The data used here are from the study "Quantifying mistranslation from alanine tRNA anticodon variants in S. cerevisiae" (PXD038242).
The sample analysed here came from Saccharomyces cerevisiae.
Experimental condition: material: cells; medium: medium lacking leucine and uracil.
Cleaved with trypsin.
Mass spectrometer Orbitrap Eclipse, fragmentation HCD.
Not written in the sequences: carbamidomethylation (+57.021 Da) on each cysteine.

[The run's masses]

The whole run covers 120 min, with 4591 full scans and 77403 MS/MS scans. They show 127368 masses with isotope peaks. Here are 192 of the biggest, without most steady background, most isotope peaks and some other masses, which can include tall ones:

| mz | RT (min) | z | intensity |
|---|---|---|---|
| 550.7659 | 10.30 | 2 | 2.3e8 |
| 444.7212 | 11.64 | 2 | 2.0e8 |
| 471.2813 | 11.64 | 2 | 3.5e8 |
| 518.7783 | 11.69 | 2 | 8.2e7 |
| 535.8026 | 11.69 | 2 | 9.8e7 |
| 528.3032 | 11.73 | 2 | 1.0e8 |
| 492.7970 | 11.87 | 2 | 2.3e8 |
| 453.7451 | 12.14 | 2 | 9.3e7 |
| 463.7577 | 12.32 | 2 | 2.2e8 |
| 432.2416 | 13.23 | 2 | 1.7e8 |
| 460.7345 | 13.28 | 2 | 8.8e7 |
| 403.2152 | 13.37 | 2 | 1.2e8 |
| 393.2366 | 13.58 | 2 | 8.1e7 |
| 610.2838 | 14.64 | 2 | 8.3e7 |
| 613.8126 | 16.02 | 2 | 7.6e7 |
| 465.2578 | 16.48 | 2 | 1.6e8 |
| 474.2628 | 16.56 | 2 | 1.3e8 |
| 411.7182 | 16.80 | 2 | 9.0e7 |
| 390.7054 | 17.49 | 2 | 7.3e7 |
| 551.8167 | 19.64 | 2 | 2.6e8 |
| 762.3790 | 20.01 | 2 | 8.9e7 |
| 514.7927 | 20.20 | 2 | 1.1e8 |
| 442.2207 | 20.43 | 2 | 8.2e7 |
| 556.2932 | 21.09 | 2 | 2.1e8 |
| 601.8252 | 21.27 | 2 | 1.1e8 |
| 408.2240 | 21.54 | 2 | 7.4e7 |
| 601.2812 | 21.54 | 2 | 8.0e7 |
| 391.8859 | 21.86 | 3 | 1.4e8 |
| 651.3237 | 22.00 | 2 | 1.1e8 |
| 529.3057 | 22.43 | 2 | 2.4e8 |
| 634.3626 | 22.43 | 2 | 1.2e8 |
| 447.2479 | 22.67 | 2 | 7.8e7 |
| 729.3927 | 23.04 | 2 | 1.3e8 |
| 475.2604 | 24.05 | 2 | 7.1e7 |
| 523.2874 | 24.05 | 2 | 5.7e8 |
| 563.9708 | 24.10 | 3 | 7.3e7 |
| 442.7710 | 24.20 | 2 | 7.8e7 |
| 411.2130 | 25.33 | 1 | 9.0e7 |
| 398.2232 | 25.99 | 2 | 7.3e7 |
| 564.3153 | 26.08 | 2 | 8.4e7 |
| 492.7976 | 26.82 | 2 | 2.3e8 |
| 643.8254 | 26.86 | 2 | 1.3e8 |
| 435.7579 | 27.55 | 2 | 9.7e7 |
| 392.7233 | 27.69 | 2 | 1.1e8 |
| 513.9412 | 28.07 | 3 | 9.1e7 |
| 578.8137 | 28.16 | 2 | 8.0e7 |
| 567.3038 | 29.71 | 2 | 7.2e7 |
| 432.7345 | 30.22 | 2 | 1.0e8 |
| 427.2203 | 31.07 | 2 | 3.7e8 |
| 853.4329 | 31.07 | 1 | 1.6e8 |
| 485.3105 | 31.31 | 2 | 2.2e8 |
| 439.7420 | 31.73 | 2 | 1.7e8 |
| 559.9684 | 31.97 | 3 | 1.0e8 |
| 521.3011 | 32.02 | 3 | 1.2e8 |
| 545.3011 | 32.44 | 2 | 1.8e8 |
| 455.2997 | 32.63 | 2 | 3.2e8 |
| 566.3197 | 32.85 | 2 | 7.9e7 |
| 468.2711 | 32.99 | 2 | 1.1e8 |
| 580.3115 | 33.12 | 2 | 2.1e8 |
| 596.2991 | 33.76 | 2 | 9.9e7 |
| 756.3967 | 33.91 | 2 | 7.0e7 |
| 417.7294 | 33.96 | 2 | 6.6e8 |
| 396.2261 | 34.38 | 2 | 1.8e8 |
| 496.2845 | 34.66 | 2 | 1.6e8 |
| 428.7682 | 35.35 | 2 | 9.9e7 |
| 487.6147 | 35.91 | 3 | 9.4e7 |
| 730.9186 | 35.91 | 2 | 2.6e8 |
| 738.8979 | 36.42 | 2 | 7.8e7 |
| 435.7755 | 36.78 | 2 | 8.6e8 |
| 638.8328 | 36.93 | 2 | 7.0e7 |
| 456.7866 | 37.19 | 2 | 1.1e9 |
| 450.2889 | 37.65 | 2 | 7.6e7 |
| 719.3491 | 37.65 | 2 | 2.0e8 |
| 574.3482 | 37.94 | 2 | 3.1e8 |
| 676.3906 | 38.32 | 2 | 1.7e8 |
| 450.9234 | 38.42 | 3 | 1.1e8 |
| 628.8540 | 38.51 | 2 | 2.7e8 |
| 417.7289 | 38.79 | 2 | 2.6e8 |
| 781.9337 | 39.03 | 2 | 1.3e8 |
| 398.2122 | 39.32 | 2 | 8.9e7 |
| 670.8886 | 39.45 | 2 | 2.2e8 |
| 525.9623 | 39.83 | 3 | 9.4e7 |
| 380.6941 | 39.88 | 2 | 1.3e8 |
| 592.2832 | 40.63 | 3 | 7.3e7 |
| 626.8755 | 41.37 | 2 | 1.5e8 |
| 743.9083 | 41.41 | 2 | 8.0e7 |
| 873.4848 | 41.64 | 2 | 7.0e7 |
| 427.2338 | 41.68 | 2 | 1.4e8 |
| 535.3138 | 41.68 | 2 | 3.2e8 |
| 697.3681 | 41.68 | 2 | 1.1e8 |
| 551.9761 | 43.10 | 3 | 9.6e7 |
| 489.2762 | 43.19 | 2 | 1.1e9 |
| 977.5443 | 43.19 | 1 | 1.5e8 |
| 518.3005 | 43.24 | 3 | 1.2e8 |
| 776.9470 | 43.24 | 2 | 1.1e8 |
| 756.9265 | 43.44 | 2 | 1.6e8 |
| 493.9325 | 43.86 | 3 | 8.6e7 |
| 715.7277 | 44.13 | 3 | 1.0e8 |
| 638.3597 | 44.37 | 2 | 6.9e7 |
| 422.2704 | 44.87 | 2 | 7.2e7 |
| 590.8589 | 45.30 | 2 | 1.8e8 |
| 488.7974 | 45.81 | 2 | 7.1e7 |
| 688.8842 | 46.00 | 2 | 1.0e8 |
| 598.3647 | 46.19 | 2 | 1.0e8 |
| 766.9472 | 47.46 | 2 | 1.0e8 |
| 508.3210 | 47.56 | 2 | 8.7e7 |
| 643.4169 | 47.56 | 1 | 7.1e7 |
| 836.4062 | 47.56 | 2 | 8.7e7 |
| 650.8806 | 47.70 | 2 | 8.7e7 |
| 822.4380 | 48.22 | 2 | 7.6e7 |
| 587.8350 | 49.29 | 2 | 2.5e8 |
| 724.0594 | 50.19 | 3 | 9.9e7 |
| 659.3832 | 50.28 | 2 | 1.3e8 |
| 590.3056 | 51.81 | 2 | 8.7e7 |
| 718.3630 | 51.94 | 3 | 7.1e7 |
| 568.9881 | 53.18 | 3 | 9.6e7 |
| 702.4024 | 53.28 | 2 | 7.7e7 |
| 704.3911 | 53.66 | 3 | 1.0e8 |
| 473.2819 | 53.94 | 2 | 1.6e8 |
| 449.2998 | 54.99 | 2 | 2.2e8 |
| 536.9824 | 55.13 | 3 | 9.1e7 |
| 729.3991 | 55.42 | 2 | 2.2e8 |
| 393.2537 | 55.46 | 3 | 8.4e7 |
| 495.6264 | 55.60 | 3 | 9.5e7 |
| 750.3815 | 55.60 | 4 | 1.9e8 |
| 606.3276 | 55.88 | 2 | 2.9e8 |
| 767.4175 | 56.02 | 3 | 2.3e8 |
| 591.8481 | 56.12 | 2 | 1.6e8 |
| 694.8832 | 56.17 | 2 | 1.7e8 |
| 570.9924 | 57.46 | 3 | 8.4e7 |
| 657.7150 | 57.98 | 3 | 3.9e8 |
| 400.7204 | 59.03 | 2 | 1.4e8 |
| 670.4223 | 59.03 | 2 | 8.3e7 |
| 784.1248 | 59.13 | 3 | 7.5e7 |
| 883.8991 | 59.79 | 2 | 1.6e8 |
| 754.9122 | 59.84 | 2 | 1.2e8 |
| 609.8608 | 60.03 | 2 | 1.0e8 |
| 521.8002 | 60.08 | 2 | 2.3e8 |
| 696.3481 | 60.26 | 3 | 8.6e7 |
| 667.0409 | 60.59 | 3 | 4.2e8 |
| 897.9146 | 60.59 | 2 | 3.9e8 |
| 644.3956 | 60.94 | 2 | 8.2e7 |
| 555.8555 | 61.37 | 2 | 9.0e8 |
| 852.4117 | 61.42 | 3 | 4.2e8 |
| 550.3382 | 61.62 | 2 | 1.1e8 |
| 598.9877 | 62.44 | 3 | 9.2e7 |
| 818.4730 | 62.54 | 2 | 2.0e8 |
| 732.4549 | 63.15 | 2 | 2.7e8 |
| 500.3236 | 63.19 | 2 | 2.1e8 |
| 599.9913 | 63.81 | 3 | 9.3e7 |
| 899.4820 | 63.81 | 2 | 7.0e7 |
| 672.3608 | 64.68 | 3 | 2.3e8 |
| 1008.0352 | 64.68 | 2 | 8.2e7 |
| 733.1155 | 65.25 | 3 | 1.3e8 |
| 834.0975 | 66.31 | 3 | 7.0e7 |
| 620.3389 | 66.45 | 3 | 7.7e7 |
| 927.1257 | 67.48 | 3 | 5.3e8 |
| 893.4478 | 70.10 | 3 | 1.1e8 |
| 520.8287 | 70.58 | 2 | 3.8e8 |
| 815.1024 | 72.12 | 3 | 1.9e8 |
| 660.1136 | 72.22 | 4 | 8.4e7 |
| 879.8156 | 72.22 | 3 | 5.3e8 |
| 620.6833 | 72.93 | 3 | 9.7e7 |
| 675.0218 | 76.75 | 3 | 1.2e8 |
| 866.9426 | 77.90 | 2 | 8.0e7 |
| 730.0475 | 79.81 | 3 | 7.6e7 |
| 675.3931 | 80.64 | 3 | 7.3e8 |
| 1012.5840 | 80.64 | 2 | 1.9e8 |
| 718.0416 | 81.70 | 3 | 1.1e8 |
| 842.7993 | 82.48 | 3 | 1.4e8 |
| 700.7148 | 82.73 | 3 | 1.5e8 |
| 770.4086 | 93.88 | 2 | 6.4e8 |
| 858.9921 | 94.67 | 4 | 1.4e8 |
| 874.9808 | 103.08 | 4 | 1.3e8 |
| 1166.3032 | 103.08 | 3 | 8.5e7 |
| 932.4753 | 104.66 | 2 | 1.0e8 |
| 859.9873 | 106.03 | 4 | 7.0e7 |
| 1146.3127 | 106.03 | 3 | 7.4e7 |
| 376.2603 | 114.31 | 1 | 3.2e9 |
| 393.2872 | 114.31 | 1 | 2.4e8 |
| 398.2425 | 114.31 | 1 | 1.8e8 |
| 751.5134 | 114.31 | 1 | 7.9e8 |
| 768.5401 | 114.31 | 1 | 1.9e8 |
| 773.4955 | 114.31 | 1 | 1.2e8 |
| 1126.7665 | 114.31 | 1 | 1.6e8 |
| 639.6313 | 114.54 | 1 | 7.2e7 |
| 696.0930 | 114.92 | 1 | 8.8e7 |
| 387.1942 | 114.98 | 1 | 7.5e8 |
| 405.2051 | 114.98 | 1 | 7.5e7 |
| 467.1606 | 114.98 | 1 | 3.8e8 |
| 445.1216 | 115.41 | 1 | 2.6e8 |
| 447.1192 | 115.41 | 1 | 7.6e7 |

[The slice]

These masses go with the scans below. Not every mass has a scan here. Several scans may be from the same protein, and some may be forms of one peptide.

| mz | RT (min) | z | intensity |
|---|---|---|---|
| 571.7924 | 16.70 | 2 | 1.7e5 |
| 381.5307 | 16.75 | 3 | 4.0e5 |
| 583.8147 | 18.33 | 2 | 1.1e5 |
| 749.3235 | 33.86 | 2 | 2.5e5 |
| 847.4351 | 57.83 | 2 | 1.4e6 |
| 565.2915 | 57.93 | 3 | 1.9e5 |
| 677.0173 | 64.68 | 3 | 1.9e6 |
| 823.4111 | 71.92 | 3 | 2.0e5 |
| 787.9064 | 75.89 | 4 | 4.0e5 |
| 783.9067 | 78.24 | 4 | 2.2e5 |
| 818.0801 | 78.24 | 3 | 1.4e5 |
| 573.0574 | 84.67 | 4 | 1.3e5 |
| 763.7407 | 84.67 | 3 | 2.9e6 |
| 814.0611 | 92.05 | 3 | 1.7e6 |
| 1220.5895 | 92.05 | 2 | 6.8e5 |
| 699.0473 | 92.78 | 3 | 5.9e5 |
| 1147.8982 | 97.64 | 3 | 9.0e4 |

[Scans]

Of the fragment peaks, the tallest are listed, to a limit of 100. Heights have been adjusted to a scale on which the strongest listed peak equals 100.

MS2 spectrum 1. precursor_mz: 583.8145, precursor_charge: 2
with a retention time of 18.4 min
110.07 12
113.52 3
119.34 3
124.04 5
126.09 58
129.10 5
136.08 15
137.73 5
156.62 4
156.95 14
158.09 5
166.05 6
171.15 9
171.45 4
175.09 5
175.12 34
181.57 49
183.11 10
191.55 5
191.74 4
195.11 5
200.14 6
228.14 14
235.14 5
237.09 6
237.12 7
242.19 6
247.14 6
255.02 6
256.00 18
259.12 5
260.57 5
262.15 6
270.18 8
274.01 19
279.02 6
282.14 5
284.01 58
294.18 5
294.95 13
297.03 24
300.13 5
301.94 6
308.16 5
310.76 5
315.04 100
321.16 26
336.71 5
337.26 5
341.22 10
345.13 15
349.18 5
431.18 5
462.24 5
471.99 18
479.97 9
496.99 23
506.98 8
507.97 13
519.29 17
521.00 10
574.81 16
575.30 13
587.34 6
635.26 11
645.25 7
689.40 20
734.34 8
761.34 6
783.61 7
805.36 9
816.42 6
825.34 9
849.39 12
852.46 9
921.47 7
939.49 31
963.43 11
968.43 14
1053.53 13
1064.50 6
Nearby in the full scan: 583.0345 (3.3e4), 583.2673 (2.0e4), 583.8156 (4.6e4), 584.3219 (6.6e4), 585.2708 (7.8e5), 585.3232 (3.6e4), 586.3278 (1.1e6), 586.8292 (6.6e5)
Ion assignments: [(175.12, "y1"), (262.15, "y2"), (349.18, "y3"), (519.29, "y4"), (689.40, "y5"), (852.46, "y6"), (939.49, "y7"), (1053.53, "y8"), (228.14, "b2"), (158.09, "y1-NH3"), (200.14, "a2"), (574.81, "precursor-H2O^2"), (575.30, "precursor-NH3^2"), (126.09, "imm K(ac)-NH3"), (136.08, "imm Y")]
ID: LNSYK[Acetyl]K[Acetyl]SSR
Match confidence: probable

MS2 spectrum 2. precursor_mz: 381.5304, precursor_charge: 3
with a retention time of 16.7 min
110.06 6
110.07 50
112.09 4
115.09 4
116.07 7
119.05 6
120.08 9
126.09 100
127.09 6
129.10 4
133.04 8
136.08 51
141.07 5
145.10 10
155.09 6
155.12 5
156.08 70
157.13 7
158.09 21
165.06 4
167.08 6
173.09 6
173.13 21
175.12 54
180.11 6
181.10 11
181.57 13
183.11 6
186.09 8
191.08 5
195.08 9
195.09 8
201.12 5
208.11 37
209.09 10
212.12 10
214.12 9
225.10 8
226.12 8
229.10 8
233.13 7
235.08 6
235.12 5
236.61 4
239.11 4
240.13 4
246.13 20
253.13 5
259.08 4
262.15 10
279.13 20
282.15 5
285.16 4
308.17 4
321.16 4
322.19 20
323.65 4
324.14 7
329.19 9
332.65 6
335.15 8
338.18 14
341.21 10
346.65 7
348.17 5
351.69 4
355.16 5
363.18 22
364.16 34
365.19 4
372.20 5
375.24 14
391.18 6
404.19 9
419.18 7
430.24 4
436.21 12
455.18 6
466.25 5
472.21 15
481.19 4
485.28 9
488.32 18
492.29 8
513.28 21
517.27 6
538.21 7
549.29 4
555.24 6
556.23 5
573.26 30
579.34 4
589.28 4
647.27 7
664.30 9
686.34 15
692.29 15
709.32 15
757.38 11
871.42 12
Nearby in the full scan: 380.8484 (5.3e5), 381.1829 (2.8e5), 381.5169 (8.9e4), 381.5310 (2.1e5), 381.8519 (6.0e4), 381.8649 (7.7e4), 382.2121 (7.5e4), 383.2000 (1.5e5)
Ion assignments: [(175.12, "y1"), (335.15, "y2"), (472.21, "y3"), (236.61, "y3^2"), (573.26, "y4"), (686.34, "y5"), (757.38, "y6"), (871.42, "y7"), (173.09, "b2"), (158.09, "y1-NH3"), (455.18, "y3-NH3"), (556.23, "y4-NH3"), (145.10, "a2"), (285.16, "int. VNA"), (110.07, "imm H"), (112.09, "imm R-NH3"), (133.04, "imm C(cam)")]
ID: ATVNALTHCR
Match confidence: confident

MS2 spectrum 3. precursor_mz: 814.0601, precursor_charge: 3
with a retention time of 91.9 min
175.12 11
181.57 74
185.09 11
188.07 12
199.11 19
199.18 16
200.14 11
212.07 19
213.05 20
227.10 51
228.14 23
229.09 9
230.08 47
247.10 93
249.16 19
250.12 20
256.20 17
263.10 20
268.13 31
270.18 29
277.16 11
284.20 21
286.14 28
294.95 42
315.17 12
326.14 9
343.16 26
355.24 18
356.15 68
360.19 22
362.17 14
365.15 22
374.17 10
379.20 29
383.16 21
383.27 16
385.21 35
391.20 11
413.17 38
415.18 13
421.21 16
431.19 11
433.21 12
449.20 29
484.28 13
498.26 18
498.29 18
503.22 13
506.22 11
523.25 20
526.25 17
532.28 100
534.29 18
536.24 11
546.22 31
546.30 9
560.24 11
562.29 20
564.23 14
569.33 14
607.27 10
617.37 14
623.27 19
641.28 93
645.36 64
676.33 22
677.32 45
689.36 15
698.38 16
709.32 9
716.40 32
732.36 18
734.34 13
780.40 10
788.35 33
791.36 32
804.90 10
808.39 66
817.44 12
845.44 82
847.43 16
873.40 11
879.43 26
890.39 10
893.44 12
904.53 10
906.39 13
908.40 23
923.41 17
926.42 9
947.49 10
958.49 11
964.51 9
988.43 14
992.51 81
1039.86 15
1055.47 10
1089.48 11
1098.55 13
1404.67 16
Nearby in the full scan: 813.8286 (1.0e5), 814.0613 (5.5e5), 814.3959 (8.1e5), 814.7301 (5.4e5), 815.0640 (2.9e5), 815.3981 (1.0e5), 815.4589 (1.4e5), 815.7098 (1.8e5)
Ion assignments: [(247.10, "y2"), (360.19, "y3"), (523.25, "y4"), (808.39, "y7"), (923.41, "y8"), (263.10, "b2"), (362.17, "b3"), (532.28, "b4"), (645.36, "b5"), (716.40, "b6"), (845.44, "b7"), (992.51, "b8"), (1404.67, "b12"), (229.09, "y2-H2O"), (230.08, "y2-NH3"), (343.16, "y3-NH3"), (506.22, "y4-NH3"), (607.27, "y5-NH3"), (791.36, "y7-NH3"), (906.39, "y8-NH3"), (617.37, "a5"), (964.51, "a8"), (286.14, "int. GID"), (355.24, "int. K[Acetyl]IA"), (356.15, "int. PEE"), (374.17, "int. EFP"), (383.27, "int. VK[Acetyl]I"), (385.21, "int. DVK[Acetyl]"), (391.20, "int. YLN"), (413.17, "int. PEEG"), (415.18, "int. EGID"), (449.20, "int. PSTY"), (484.28, "int. K[Acetyl]IAE"), (498.29, "int. DVK[Acetyl]I"), (503.22, "int. EFPE"), (526.25, "int. PEEGI"), (562.29, "int. PSTYL"), (641.28, "int. PEEGID"), (676.33, "int. PSTYLN")]
ID: FDVK[Acetyl]IAEFPEEGIDPSTYLNN
Match confidence: confident

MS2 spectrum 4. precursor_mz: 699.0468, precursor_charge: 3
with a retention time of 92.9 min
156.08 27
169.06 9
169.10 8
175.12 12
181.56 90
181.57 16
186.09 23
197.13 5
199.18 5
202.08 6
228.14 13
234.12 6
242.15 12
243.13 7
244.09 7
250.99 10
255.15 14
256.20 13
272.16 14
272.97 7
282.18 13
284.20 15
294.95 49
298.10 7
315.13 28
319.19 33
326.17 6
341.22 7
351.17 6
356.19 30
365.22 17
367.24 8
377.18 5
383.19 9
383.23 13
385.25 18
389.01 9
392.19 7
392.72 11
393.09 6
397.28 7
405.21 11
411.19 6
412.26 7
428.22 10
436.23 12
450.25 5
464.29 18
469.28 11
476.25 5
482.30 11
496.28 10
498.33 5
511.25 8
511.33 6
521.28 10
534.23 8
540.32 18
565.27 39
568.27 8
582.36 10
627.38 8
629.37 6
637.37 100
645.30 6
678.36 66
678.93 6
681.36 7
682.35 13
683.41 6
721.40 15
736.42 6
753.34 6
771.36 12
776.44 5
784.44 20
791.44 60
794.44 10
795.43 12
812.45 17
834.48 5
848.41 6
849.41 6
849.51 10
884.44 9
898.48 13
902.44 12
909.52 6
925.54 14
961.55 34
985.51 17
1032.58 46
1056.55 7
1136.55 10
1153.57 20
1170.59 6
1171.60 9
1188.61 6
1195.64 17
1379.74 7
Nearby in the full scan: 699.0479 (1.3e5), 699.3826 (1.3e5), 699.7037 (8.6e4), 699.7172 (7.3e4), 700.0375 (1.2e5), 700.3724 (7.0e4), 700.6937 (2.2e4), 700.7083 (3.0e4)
Ion assignments: [(156.08, "y1"), (255.15, "y2"), (356.19, "y3"), (469.28, "y4"), (540.32, "y5"), (637.37, "y6"), (319.19, "y6^2"), (784.44, "y7"), (392.72, "y7^2"), (898.48, "y8"), (985.51, "y9"), (1056.55, "y10"), (1170.59, "y11"), (186.09, "b2"), (315.13, "b3"), (428.22, "b4"), (812.45, "b7"), (925.54, "b8"), (1153.57, "y11-NH3"), (1379.74, "y13-NH3"), (169.06, "b2-NH3"), (298.10, "b3-NH3"), (411.19, "b4-NH3"), (511.25, "b5-H2O"), (681.36, "b6-H2O"), (794.44, "b7-H2O"), (795.43, "b7-NH3"), (282.18, "int. PAI"), (341.22, "int. LLN"), (367.24, "int. LTK[Acetyl]-H2O"), (383.23, "int. PAIT"), (385.25, "int. LTK[Acetyl]"), (397.28, "int. K[Acetyl]LL"), (412.26, "int. LLNA"), (482.30, "int. PAITV"), (498.33, "int. LTK[Acetyl]L"), (511.33, "int. K[Acetyl]LLN")]
ID: ANELTK[Acetyl]LLNASNFPAITVH
Match confidence: confident

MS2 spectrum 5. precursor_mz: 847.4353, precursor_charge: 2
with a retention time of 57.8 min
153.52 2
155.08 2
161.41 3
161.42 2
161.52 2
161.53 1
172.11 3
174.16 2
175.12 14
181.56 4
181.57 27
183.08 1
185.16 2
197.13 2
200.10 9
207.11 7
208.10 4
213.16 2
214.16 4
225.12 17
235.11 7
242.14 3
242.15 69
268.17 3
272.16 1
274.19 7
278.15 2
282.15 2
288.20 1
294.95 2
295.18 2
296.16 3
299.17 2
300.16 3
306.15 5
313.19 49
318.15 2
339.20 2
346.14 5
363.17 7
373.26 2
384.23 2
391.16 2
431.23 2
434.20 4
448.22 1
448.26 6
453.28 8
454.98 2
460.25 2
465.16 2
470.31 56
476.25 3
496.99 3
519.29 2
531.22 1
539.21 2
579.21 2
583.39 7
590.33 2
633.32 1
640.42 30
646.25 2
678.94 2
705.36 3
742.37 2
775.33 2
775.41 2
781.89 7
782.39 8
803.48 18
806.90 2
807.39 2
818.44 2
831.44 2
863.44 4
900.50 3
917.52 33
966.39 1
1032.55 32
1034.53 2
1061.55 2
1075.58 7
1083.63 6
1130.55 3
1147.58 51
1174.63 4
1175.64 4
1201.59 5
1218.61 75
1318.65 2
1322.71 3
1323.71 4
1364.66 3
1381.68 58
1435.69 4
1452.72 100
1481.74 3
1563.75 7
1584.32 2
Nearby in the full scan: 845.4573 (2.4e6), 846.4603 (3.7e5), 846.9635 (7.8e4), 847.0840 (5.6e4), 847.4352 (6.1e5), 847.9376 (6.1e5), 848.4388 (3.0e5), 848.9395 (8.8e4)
Ion assignments: [(175.12, "y1"), (274.19, "y2"), (373.26, "y3"), (470.31, "y4"), (583.39, "y5"), (640.42, "y6"), (803.48, "y7"), (917.52, "y8"), (1032.55, "y9"), (1147.58, "y10"), (1218.61, "y11"), (1381.68, "y12"), (1452.72, "y13"), (242.15, "b2"), (313.19, "b3"), (476.25, "b4"), (453.28, "y4-NH3"), (900.50, "y8-NH3"), (1130.55, "y10-NH3"), (1201.59, "y11-NH3"), (1364.66, "y12-NH3"), (1435.69, "y13-NH3"), (1563.75, "y14-NH3"), (781.89, "y14-H2O^2"), (225.12, "b2-NH3"), (295.18, "b3-H2O"), (296.16, "b3-NH3"), (214.16, "a2"), (448.26, "a4"), (172.11, "int. QA-CO"), (197.13, "int. PV"), (200.10, "int. QA"), (207.11, "int. AY-CO"), (235.11, "int. AY"), (268.17, "int. GLP"), (306.15, "int. AYA"), (363.17, "int. QAY"), (431.23, "int. YGLP"), (434.20, "int. QAYA"), (465.16, "int. YADD"), (782.39, "y14-H2O^2 iso1")]
ID: IQAYADDNYGLPVVR
Match confidence: confident

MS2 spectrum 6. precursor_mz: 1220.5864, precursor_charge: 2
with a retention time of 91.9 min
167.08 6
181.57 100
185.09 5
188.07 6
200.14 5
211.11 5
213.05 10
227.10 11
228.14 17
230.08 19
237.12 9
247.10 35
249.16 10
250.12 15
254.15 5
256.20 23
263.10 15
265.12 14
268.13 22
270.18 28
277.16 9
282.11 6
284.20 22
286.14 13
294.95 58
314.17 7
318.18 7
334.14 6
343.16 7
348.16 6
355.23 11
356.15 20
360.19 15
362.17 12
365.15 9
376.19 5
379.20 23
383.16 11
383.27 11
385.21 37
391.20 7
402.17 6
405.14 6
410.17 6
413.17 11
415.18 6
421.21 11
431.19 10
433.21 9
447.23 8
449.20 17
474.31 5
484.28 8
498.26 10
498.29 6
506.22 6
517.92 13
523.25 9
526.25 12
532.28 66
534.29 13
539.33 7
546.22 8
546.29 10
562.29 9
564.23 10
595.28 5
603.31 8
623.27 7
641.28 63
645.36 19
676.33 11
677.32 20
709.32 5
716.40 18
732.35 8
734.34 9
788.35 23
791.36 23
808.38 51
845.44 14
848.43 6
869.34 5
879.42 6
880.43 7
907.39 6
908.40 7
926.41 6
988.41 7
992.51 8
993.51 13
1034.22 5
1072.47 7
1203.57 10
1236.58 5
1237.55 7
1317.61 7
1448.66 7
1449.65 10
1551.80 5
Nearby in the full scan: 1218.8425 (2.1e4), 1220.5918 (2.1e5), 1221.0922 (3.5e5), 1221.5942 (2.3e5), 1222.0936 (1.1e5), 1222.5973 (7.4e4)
The same neutral mass as scan 3, in a different charge state and at about the same time. The peaks in common include scan 3's b5, b6, b7, b8, y2, y3, y4 and y7.
Ion assignments: [(247.10, "y2"), (360.19, "y3"), (523.25, "y4"), (808.38, "y7"), (1448.66, "y13"), (263.10, "b2"), (362.17, "b3"), (532.28, "b4"), (645.36, "b5"), (716.40, "b6"), (845.44, "b7"), (992.51, "b8"), (230.08, "y2-NH3"), (343.16, "y3-NH3"), (506.22, "y4-NH3"), (791.36, "y7-NH3"), (286.14, "int. GID"), (314.17, "int. IAE"), (348.16, "int. AEF"), (355.23, "int. K[Acetyl]IA"), (356.15, "int. PEE"), (383.27, "int. VK[Acetyl]I"), (385.21, "int. DVK[Acetyl]"), (391.20, "int. YLN"), (413.17, "int. PEEG"), (415.18, "int. EGID"), (449.20, "int. PSTY"), (484.28, "int. K[Acetyl]IAE"), (498.29, "int. DVK[Acetyl]I"), (526.25, "int. PEEGI"), (562.29, "int. PSTYL"), (641.28, "int. PEEGID"), (676.33, "int. PSTYLN"), (1449.65, "y13 iso1")]
ID: FDVK[Acetyl]IAEFPEEGIDPSTYLNN
Match confidence: confident

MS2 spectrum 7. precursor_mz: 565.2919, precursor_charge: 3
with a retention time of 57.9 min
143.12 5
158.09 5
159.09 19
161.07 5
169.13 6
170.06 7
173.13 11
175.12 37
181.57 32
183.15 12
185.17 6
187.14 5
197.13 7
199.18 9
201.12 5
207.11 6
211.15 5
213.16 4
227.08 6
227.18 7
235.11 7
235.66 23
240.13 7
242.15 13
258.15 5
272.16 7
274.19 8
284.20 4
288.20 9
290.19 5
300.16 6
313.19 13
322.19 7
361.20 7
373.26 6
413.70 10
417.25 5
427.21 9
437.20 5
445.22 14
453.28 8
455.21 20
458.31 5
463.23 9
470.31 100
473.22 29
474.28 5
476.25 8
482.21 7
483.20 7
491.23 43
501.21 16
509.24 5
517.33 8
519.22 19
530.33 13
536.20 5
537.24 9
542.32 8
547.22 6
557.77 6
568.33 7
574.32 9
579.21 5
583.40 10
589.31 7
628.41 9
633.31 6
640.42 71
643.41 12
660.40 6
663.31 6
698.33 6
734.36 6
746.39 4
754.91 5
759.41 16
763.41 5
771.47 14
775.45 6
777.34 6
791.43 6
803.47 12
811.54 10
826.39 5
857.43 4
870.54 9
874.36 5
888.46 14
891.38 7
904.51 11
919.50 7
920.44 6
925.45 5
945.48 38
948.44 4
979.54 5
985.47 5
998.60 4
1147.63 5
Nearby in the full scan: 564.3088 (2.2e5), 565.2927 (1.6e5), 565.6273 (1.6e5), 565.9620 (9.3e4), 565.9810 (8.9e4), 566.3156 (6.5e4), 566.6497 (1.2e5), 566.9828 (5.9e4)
The same neutral mass as scan 5, at another charge and at about the same time. The peaks in common include scan 5's b4, y1, y2, y3, y4, y5, y6 and y7.
Ion assignments: [(175.12, "y1"), (274.19, "y2"), (373.26, "y3"), (470.31, "y4"), (235.66, "y4^2"), (583.40, "y5"), (640.42, "y6"), (803.47, "y7"), (242.15, "b2"), (313.19, "b3"), (476.25, "b4"), (777.34, "b7"), (891.38, "b8"), (158.09, "y1-NH3"), (453.28, "y4-NH3"), (874.36, "b8-NH3")]
ID: IQAYADDNYGLPVVR
Match confidence: confident

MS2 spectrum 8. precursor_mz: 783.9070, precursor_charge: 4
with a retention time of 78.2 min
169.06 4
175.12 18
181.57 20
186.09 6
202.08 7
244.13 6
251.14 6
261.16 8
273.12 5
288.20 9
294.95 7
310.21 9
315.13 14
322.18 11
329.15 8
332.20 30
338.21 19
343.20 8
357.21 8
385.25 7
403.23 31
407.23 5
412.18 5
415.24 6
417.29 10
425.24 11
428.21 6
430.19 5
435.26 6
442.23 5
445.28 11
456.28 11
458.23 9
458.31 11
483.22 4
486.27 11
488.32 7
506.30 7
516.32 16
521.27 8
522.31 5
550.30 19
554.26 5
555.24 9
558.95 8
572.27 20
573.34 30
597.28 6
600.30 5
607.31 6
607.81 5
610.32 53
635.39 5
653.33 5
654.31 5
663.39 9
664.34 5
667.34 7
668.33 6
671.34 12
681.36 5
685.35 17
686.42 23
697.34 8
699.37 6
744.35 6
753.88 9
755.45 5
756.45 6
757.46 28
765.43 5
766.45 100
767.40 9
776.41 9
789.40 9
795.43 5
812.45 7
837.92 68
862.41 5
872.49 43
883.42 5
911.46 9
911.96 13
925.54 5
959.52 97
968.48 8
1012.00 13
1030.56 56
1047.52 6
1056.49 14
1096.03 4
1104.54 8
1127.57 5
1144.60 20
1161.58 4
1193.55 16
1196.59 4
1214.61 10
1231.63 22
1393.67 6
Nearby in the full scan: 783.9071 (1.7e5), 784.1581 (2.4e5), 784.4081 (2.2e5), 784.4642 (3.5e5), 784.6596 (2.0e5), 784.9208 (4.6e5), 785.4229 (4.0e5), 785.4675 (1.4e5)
Against scan 4, the neutral mass is about 1037.48 Da heavier. Shared peaks include scan 4's b2, b3, b4, b7 and b8. Shifted by that mass, divided by the ion's charge: that scan's y1 to 1193.55 (y9 here), y3 to 1393.67 (y11 here), y6^2 to 837.92 (y14^2 here), y7^2 to 911.46 (y15^2 here).
Ion assignments: [(175.12, "y1"), (862.41, "y6"), (1056.49, "y8"), (1193.55, "y9"), (597.28, "y9^2"), (1393.67, "y11"), (697.34, "y11^2"), (753.88, "y12^2"), (789.40, "y13^2"), (837.92, "y14^2"), (558.95, "y14^3"), (911.46, "y15^2"), (968.48, "y16^2"), (1012.00, "y17^2"), (1047.52, "y18^2"), (1104.54, "y19^2"), (186.09, "b2"), (315.13, "b3"), (428.21, "b4"), (699.37, "b6"), (812.45, "b7"), (925.54, "b8"), (1096.03, "y19-NH3^2"), (169.06, "b2-NH3"), (681.36, "b6-H2O"), (795.43, "b7-NH3"), (1030.56, "b19-NH3^2"), (273.12, "int. NAS"), (385.25, "int. LTK[Acetyl]"), (458.23, "int. NELT"), (911.96, "y15^2 iso1")]
ID: ANELTK[Acetyl]LLNASNFPAITVHGHMK[Acetyl]QEER
Match confidence: probable

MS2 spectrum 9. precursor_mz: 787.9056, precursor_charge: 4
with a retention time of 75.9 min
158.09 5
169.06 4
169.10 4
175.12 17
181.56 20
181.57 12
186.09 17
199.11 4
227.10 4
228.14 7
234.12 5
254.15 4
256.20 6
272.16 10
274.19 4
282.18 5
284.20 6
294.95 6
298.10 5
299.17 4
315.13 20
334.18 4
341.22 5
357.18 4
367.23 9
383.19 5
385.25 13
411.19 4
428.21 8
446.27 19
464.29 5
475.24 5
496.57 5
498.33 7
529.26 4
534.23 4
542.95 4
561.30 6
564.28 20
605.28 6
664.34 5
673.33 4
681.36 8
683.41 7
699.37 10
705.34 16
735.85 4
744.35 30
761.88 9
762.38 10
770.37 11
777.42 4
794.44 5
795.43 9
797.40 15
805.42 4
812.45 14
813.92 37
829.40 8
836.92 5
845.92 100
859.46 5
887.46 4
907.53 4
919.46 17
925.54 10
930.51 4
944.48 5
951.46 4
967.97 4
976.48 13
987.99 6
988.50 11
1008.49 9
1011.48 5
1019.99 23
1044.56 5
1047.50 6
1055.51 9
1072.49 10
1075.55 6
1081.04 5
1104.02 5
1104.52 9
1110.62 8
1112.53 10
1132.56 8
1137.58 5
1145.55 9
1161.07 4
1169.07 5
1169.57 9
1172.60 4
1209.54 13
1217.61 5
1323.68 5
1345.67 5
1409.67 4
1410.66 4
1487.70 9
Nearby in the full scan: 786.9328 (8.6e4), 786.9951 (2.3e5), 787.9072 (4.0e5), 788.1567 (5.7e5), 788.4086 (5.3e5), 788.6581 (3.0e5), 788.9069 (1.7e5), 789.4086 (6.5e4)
Relative to scan 8, the neutral mass is about 15.99 Da heavier. Shared peaks include that scan's b2, b3, b4, b6, b7, b8 and y1. Moved by the same mass, divided by the ion's charge: that scan's y8 to 1072.49, y9 to 1209.54, y9^2 to 605.28, y11 to 1409.67, y11^2 to 705.34.
Ion assignments: [(175.12, "y1"), (1072.49, "y8"), (1209.54, "y9"), (605.28, "y9^2"), (1409.67, "y11"), (705.34, "y11^2"), (761.88, "y12^2"), (797.40, "y13^2"), (845.92, "y14^2"), (564.28, "y14^3"), (919.46, "y15^2"), (976.48, "y16^2"), (1019.99, "y17^2"), (1055.51, "y18^2"), (1112.53, "y19^2"), (1169.07, "y20^2"), (186.09, "b2"), (315.13, "b3"), (428.21, "b4"), (529.26, "b5"), (699.37, "b6"), (812.45, "b7"), (925.54, "b8"), (1110.62, "b10"), (813.92, "b15^2"), (951.46, "y7-CH4SO"), (1008.49, "y8-CH4SO"), (1145.55, "y9-CH4SO"), (673.33, "y11-CH4SO^2"), (836.92, "y14-H2O^2"), (887.46, "y15-CH4SO^2"), (944.48, "y16-CH4SO^2"), (967.97, "y16-NH3^2"), (987.99, "y17-CH4SO^2"), (1011.48, "y17-NH3^2"), (1104.02, "y19-NH3^2"), (169.06, "b2-NH3"), (298.10, "b3-NH3"), (411.19, "b4-NH3"), (681.36, "b6-H2O"), (794.44, "b7-H2O"), (795.43, "b7-NH3"), (907.53, "b8-H2O"), (805.42, "b15-NH3^2"), (158.09, "a2"), (169.10, "int. PA"), (228.14, "int. LN"), (254.15, "int. TK[Acetyl]-H2O"), (256.20, "int. K[Acetyl]L-CO"), (272.16, "int. TK[Acetyl]"), (282.18, "int. PAI"), (284.20, "int. K[Acetyl]L"), (299.17, "int. K[Acetyl]Q"), (341.22, "int. LLN"), (357.18, "int. NEL"), (367.23, "int. LTK[Acetyl]-H2O"), (385.25, "int. LTK[Acetyl]"), (498.33, "int. LTK[Acetyl]L"), (762.38, "y12^2 iso1"), (988.50, "y17-CH4SO^2 iso1"), (1104.52, "y19-NH3^2 iso1"), (1169.57, "y20^2 iso1")]
ID: ANELTK[Acetyl]LLNASNFPAITVHGHM[Oxidation]K[Acetyl]QEER
Match confidence: probable

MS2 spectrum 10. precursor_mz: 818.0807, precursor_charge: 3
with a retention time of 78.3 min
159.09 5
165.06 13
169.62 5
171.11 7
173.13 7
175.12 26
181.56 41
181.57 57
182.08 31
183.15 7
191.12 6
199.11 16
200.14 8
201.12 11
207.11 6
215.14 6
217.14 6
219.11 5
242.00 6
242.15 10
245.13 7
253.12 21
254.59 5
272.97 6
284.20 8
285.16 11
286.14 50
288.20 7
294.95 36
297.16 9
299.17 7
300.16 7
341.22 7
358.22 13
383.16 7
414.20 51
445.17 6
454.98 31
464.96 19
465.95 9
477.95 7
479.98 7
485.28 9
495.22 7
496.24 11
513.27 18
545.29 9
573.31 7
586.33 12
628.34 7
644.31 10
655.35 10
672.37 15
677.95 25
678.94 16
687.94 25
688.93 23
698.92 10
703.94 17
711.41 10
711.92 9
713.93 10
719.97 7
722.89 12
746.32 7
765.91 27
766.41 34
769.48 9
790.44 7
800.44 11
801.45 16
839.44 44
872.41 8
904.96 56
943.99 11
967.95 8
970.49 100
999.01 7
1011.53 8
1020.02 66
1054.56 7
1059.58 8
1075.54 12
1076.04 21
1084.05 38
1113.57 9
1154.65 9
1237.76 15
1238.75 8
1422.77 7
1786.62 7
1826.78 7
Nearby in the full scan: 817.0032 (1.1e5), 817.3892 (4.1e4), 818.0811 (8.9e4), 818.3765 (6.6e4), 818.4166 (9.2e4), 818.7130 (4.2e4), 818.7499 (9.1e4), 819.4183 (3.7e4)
Ion assignments: [(175.12, "y1"), (545.29, "y4"), (765.91, "y13^2"), (839.44, "y14^2"), (904.96, "y15^2"), (970.49, "y16^2"), (1020.02, "y17^2"), (1084.05, "y18^2"), (286.14, "b2"), (414.20, "b3"), (513.27, "b4"), (644.31, "b5"), (1054.56, "y8-NH3"), (1075.54, "y18-NH3^2"), (496.24, "b4-NH3"), (485.28, "a4"), (766.41, "y13^2 iso1"), (1076.04, "y18-NH3^2 iso1")]
ID: DK[Acetyl]QVMMFSATLSQEIRPICR
Match confidence: probable

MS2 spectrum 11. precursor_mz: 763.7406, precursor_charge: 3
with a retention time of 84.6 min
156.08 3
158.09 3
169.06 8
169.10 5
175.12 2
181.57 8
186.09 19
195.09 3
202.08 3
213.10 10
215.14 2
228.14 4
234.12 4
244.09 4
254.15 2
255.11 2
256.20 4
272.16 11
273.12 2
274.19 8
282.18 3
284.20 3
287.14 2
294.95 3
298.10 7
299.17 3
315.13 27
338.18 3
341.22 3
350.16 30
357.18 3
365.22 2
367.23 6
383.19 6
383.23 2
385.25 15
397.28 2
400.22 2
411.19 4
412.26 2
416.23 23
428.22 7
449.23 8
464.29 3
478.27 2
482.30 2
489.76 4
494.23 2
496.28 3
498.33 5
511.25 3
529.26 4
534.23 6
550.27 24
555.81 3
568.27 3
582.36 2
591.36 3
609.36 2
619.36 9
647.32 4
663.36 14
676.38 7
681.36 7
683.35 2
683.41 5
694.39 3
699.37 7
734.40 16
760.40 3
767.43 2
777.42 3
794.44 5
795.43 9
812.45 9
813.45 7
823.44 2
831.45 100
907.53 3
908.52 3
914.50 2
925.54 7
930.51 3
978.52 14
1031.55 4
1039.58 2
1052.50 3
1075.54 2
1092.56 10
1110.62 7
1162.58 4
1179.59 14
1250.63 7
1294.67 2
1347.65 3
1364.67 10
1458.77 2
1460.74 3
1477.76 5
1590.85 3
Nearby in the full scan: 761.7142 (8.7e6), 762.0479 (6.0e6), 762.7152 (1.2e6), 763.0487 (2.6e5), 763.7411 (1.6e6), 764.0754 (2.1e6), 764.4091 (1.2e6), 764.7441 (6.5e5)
Against scan 4, this peptide measures about 194.08 Da heavier. Shared peaks include scan 4's b2, b3, b4, b7, b8 and y1. Shifted by that mass: that scan's y2 to 449.23 (y4 here), y3 to 550.27 (y5 here), y4 to 663.36 (y6 here), y5 to 734.40 (y7 here), y6 to 831.45 (y8 here).
Ion assignments: [(156.08, "y1"), (213.10, "y2"), (350.16, "y3"), (449.23, "y4"), (550.27, "y5"), (663.36, "y6"), (734.40, "y7"), (831.45, "y8"), (416.23, "y8^2"), (978.52, "y9"), (489.76, "y9^2"), (1092.56, "y10"), (1179.59, "y11"), (1250.63, "y12"), (1364.67, "y13"), (1477.76, "y14"), (1590.85, "y15"), (186.09, "b2"), (315.13, "b3"), (428.22, "b4"), (529.26, "b5"), (699.37, "b6"), (812.45, "b7"), (925.54, "b8"), (1039.58, "b9"), (1110.62, "b10"), (555.81, "b10^2"), (1458.77, "b13"), (195.09, "y2-H2O"), (813.45, "y8-H2O"), (1075.54, "y10-NH3"), (1347.65, "y13-NH3"), (1460.74, "y14-NH3"), (169.06, "b2-NH3"), (298.10, "b3-NH3"), (411.19, "b4-NH3"), (511.25, "b5-H2O"), (681.36, "b6-H2O"), (794.44, "b7-H2O"), (795.43, "b7-NH3"), (907.53, "b8-H2O"), (908.52, "b8-NH3"), (1294.67, "b12-NH3"), (158.09, "a2"), (287.14, "a3"), (400.22, "a4"), (169.10, "int. PA"), (202.08, "int. SN"), (215.14, "int. LT"), (228.14, "int. LN"), (244.09, "int. NE"), (254.15, "int. TK[Acetyl]-H2O"), (255.11, "int. NAS-H2O"), (256.20, "int. K[Acetyl]L-CO"), (272.16, "int. TK[Acetyl]"), (273.12, "int. NAS"), (282.18, "int. PAI"), (284.20, "int. K[Acetyl]L"), (299.17, "int. LNA"), (338.18, "int. TVH"), (341.22, "int. LLN"), (357.18, "int. NEL"), (367.23, "int. LTK[Acetyl]-H2O"), (383.23, "int. PAIT"), (385.25, "int. LTK[Acetyl]"), (397.28, "int. K[Acetyl]LL"), (412.26, "int. LLNA"), (482.30, "int. PAITV"), (498.33, "int. LTK[Acetyl]L"), (619.36, "int. PAITVH")]
ID: ANELTK[Acetyl]LLNASNFPAITVHGH
Match confidence: confident

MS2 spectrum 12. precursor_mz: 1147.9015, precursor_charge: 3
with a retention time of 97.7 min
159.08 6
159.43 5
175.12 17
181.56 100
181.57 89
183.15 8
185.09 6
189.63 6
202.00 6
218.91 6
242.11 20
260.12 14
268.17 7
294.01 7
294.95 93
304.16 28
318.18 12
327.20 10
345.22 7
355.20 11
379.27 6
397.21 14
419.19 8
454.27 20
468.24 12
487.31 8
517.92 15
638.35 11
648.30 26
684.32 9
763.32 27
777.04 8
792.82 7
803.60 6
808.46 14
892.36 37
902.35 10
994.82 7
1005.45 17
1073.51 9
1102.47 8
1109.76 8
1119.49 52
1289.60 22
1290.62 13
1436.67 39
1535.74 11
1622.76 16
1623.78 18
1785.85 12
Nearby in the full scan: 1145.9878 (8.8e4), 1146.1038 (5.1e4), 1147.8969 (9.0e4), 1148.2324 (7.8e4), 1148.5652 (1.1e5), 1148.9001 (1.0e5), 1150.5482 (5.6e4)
Ion assignments: [(175.12, "y1"), (304.16, "y2"), (419.19, "y3"), (648.30, "y5"), (763.32, "y6"), (892.36, "y7"), (1005.45, "y8"), (1119.49, "y9"), (1289.60, "y10"), (1436.67, "y11"), (1535.74, "y12"), (1622.76, "y13"), (1785.85, "y14"), (159.08, "b2"), (260.12, "b3"), (1102.47, "y9-NH3"), (242.11, "b3-H2O"), (355.20, "b4-H2O"), (638.35, "b7-H2O"), (808.46, "b8-H2O"), (185.09, "int. PS"), (268.17, "int. K[Acetyl]P"), (318.18, "int. FK[Acetyl]"), (397.21, "int. K[Acetyl]PE"), (454.27, "int. PSVK[Acetyl]"), (468.24, "int. PEK[Acetyl]A"), (684.32, "int. PEK[Acetyl]ASE"), (1623.78, "y13 iso1")]
ID: TGTIPSVK[Acetyl]PEK[Acetyl]ASEFYSVFK[Acetyl]NIEDQTDER
Match confidence: probable

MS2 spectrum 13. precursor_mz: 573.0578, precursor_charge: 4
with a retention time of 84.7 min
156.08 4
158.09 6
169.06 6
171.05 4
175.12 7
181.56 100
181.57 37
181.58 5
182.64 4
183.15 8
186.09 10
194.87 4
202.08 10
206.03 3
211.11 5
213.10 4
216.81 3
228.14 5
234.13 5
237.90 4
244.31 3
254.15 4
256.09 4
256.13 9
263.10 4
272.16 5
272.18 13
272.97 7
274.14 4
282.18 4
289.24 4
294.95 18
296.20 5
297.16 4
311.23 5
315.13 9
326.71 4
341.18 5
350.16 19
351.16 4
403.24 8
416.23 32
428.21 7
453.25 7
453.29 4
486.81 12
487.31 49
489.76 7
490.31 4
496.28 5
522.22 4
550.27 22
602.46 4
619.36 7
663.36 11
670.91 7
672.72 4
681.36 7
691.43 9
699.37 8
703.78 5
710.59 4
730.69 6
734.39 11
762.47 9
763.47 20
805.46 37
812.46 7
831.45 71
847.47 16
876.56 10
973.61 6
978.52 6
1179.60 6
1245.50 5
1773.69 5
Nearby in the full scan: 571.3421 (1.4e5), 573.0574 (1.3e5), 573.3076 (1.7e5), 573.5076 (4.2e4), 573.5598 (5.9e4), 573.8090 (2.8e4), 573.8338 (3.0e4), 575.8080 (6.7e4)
The same neutral mass as scan 11, in a different charge state and at about the same time. Shared peaks include scan 11's y5, y6, y7, y8, y8^2, y9, y9^2 and y11.
Ion assignments: [(156.08, "y1"), (213.10, "y2"), (350.16, "y3"), (550.27, "y5"), (663.36, "y6"), (734.39, "y7"), (831.45, "y8"), (416.23, "y8^2"), (978.52, "y9"), (489.76, "y9^2"), (1179.60, "y11"), (186.09, "b2"), (315.13, "b3"), (428.21, "b4"), (699.37, "b6"), (812.46, "b7"), (169.06, "b2-NH3"), (681.36, "b6-H2O"), (341.18, "b6-H2O^2"), (158.09, "a2"), (282.18, "int. PAI"), (619.36, "int. PAITVH")]
ID: ANELTK[Acetyl]LLNASNFPAITVHGH
Match confidence: confident

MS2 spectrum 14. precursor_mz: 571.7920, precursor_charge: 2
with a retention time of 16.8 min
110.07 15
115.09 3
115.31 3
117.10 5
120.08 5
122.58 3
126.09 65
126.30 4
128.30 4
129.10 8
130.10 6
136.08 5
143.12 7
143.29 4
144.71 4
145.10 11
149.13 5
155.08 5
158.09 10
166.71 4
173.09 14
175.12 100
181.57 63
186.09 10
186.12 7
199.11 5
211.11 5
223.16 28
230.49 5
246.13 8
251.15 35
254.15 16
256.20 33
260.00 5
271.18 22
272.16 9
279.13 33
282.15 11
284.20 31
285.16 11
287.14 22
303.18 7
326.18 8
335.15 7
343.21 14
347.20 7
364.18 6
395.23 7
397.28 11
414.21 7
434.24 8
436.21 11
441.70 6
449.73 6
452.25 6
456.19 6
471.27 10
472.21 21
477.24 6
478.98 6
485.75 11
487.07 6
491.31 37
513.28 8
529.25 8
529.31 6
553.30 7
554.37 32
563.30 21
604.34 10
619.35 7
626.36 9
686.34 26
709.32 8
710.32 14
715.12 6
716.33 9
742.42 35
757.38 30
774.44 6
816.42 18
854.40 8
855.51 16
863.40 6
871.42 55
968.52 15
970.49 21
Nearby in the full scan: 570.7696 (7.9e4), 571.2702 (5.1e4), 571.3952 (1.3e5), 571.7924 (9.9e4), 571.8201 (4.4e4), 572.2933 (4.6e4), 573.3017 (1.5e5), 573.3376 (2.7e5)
The same neutral mass as scan 2, at another charge and at about the same time. Recurring here: that scan's b2, y1, y2, y3, y5, y6 and y7.
Ion assignments: [(175.12, "y1"), (335.15, "y2"), (472.21, "y3"), (686.34, "y5"), (757.38, "y6"), (871.42, "y7"), (436.21, "y7^2"), (970.49, "y8"), (485.75, "y8^2"), (173.09, "b2"), (272.16, "b3"), (158.09, "y1-NH3"), (854.40, "y7-NH3"), (477.24, "y8-NH3^2"), (155.08, "b2-H2O"), (254.15, "b3-H2O"), (553.30, "b6-NH3"), (145.10, "a2"), (285.16, "int. VNA"), (110.07, "imm H")]
ID: ATVNALTHCR
Match confidence: confident

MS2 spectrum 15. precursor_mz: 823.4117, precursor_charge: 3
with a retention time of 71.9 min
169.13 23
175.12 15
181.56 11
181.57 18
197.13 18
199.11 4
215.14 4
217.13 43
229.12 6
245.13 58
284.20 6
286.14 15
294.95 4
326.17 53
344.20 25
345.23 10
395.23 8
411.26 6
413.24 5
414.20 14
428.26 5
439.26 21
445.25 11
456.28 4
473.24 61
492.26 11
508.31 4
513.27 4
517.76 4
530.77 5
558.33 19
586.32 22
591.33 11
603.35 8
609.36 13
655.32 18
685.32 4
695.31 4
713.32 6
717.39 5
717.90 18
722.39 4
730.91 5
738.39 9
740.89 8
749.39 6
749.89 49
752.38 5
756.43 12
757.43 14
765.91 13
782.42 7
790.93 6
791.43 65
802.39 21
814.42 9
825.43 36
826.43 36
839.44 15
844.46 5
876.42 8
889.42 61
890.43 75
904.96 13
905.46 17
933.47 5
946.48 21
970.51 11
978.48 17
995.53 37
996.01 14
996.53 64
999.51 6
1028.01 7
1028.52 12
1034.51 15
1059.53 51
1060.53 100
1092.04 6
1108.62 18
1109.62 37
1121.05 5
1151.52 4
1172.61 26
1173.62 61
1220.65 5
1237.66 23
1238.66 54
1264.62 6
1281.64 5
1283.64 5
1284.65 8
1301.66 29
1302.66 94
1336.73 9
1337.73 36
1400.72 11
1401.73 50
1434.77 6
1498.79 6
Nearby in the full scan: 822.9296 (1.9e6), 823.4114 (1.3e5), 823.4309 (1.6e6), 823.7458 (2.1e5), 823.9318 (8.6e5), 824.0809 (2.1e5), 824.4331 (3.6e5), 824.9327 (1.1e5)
Against scan 10, the neutral mass is about 15.99 Da heavier. Shared peaks include that scan's b2, b3, b4, y1, y13^2, y14^2 and y15^2. Moved by the same mass, divided by the ion's charge: that scan's y16^2 to 978.48, y17^2 to 1028.01, y18^2 to 1092.04.
Ion assignments: [(175.12, "y1"), (722.39, "y12^2"), (765.91, "y13^2"), (839.44, "y14^2"), (904.96, "y15^2"), (978.48, "y16^2"), (1028.01, "y17^2"), (1092.04, "y18^2"), (286.14, "b2"), (414.20, "b3"), (513.27, "b4"), (946.48, "y16-CH4SO^2"), (996.01, "y17-CH4SO^2"), (905.46, "y15^2 iso1"), (1028.52, "y17^2 iso1")]
ID: DK[Acetyl]QVM[Oxidation]MFSATLSQEIRPICR
Match confidence: probable

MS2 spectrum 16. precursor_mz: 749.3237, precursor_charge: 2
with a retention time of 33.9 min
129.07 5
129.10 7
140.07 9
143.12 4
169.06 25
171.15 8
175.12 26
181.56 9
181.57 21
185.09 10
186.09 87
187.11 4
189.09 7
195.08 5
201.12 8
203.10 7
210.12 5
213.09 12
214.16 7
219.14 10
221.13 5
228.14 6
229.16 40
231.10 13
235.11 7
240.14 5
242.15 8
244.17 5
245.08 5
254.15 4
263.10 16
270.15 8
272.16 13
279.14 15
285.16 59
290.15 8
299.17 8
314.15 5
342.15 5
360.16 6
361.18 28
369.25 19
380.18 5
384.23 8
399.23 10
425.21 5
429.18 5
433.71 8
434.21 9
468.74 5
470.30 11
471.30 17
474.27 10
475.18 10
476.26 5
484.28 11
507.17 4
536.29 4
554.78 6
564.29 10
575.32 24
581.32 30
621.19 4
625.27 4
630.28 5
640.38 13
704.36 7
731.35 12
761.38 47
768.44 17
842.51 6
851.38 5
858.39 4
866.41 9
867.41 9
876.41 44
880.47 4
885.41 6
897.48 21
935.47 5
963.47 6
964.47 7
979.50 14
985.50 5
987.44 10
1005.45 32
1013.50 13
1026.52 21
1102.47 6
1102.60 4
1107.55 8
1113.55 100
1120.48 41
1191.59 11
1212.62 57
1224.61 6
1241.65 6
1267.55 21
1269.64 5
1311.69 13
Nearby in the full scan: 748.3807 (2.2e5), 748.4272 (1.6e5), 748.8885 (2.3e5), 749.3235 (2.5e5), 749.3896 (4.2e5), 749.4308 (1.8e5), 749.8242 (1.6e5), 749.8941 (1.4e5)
Ion assignments: [(175.12, "y1"), (290.15, "y2"), (361.18, "y3"), (474.27, "y4"), (575.32, "y5"), (704.36, "y6"), (761.38, "y7"), (876.41, "y8"), (1005.45, "y9"), (1120.48, "y10"), (1267.55, "y11"), (231.10, "b2"), (858.39, "y8-H2O"), (987.44, "y9-H2O"), (1102.47, "y10-H2O"), (625.27, "y11-H2O^2"), (213.09, "b2-H2O"), (360.16, "b3-H2O"), (475.18, "b4-H2O"), (203.10, "a2"), (507.17, "int. FDED")]
ID: ETFDEDGETIADR
Match confidence: confident

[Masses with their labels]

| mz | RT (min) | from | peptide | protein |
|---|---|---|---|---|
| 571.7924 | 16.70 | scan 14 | ATVNALTHCR | GEA2 |
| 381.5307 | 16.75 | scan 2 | ATVNALTHCR | GEA2 |
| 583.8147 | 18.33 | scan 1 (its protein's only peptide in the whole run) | LNSYK[Acetyl]K[Acetyl]SSR | RRM3 (rests on one peptide) |
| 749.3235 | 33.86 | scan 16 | ETFDEDGETIADR | SNU71 |
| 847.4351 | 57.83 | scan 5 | IQAYADDNYGLPVVR | GEA2 |
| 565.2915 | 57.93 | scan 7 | IQAYADDNYGLPVVR | GEA2 |
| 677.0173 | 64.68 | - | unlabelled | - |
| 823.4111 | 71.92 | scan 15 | DK[Acetyl]QVM[Oxidation]MFSATLSQEIRPICR | SUB2 |
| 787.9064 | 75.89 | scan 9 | ANELTK[Acetyl]LLNASNFPAITVHGHM[Oxidation]K[Acetyl]QEER | SUB2 |
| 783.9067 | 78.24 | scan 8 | ANELTK[Acetyl]LLNASNFPAITVHGHMK[Acetyl]QEER | SUB2 |
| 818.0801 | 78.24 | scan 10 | DK[Acetyl]QVMMFSATLSQEIRPICR | SUB2 |
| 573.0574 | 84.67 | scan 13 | ANELTK[Acetyl]LLNASNFPAITVHGH | SUB2 |
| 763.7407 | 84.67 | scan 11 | ANELTK[Acetyl]LLNASNFPAITVHGH | SUB2 |
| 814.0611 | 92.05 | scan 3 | FDVK[Acetyl]IAEFPEEGIDPSTYLNN | SUB2 |
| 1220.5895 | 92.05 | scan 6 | FDVK[Acetyl]IAEFPEEGIDPSTYLNN | SUB2 |
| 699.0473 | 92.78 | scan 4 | ANELTK[Acetyl]LLNASNFPAITVH | SUB2 |
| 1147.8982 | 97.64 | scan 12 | TGTIPSVK[Acetyl]PEK[Acetyl]ASEFYSVFK[Acetyl]NIEDQTDER | SNU71 |

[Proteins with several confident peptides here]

- Scans 2, 5, 7 and 14: 2 peptides of ARF guanine-nucleotide exchange factor 2 (GEA2, P39993). These scans cover residues 144-153 and 319-333 of its 1459 residues.
- Scans 3, 4, 6, 8, 9, 10, 11, 13 and 15: 5 peptides of ATP-dependent RNA helicase SUB2 (SUB2, Q07478). These scans cover residues 240-259, 319-345 and 426-446 of its 446 residues.
- Scans 12 and 16: 2 peptides of U1 small nuclear ribonucleoprotein component SNU71 (SNU71, P53207). These scans cover residues 221-249 and 597-609 of its 620 residues.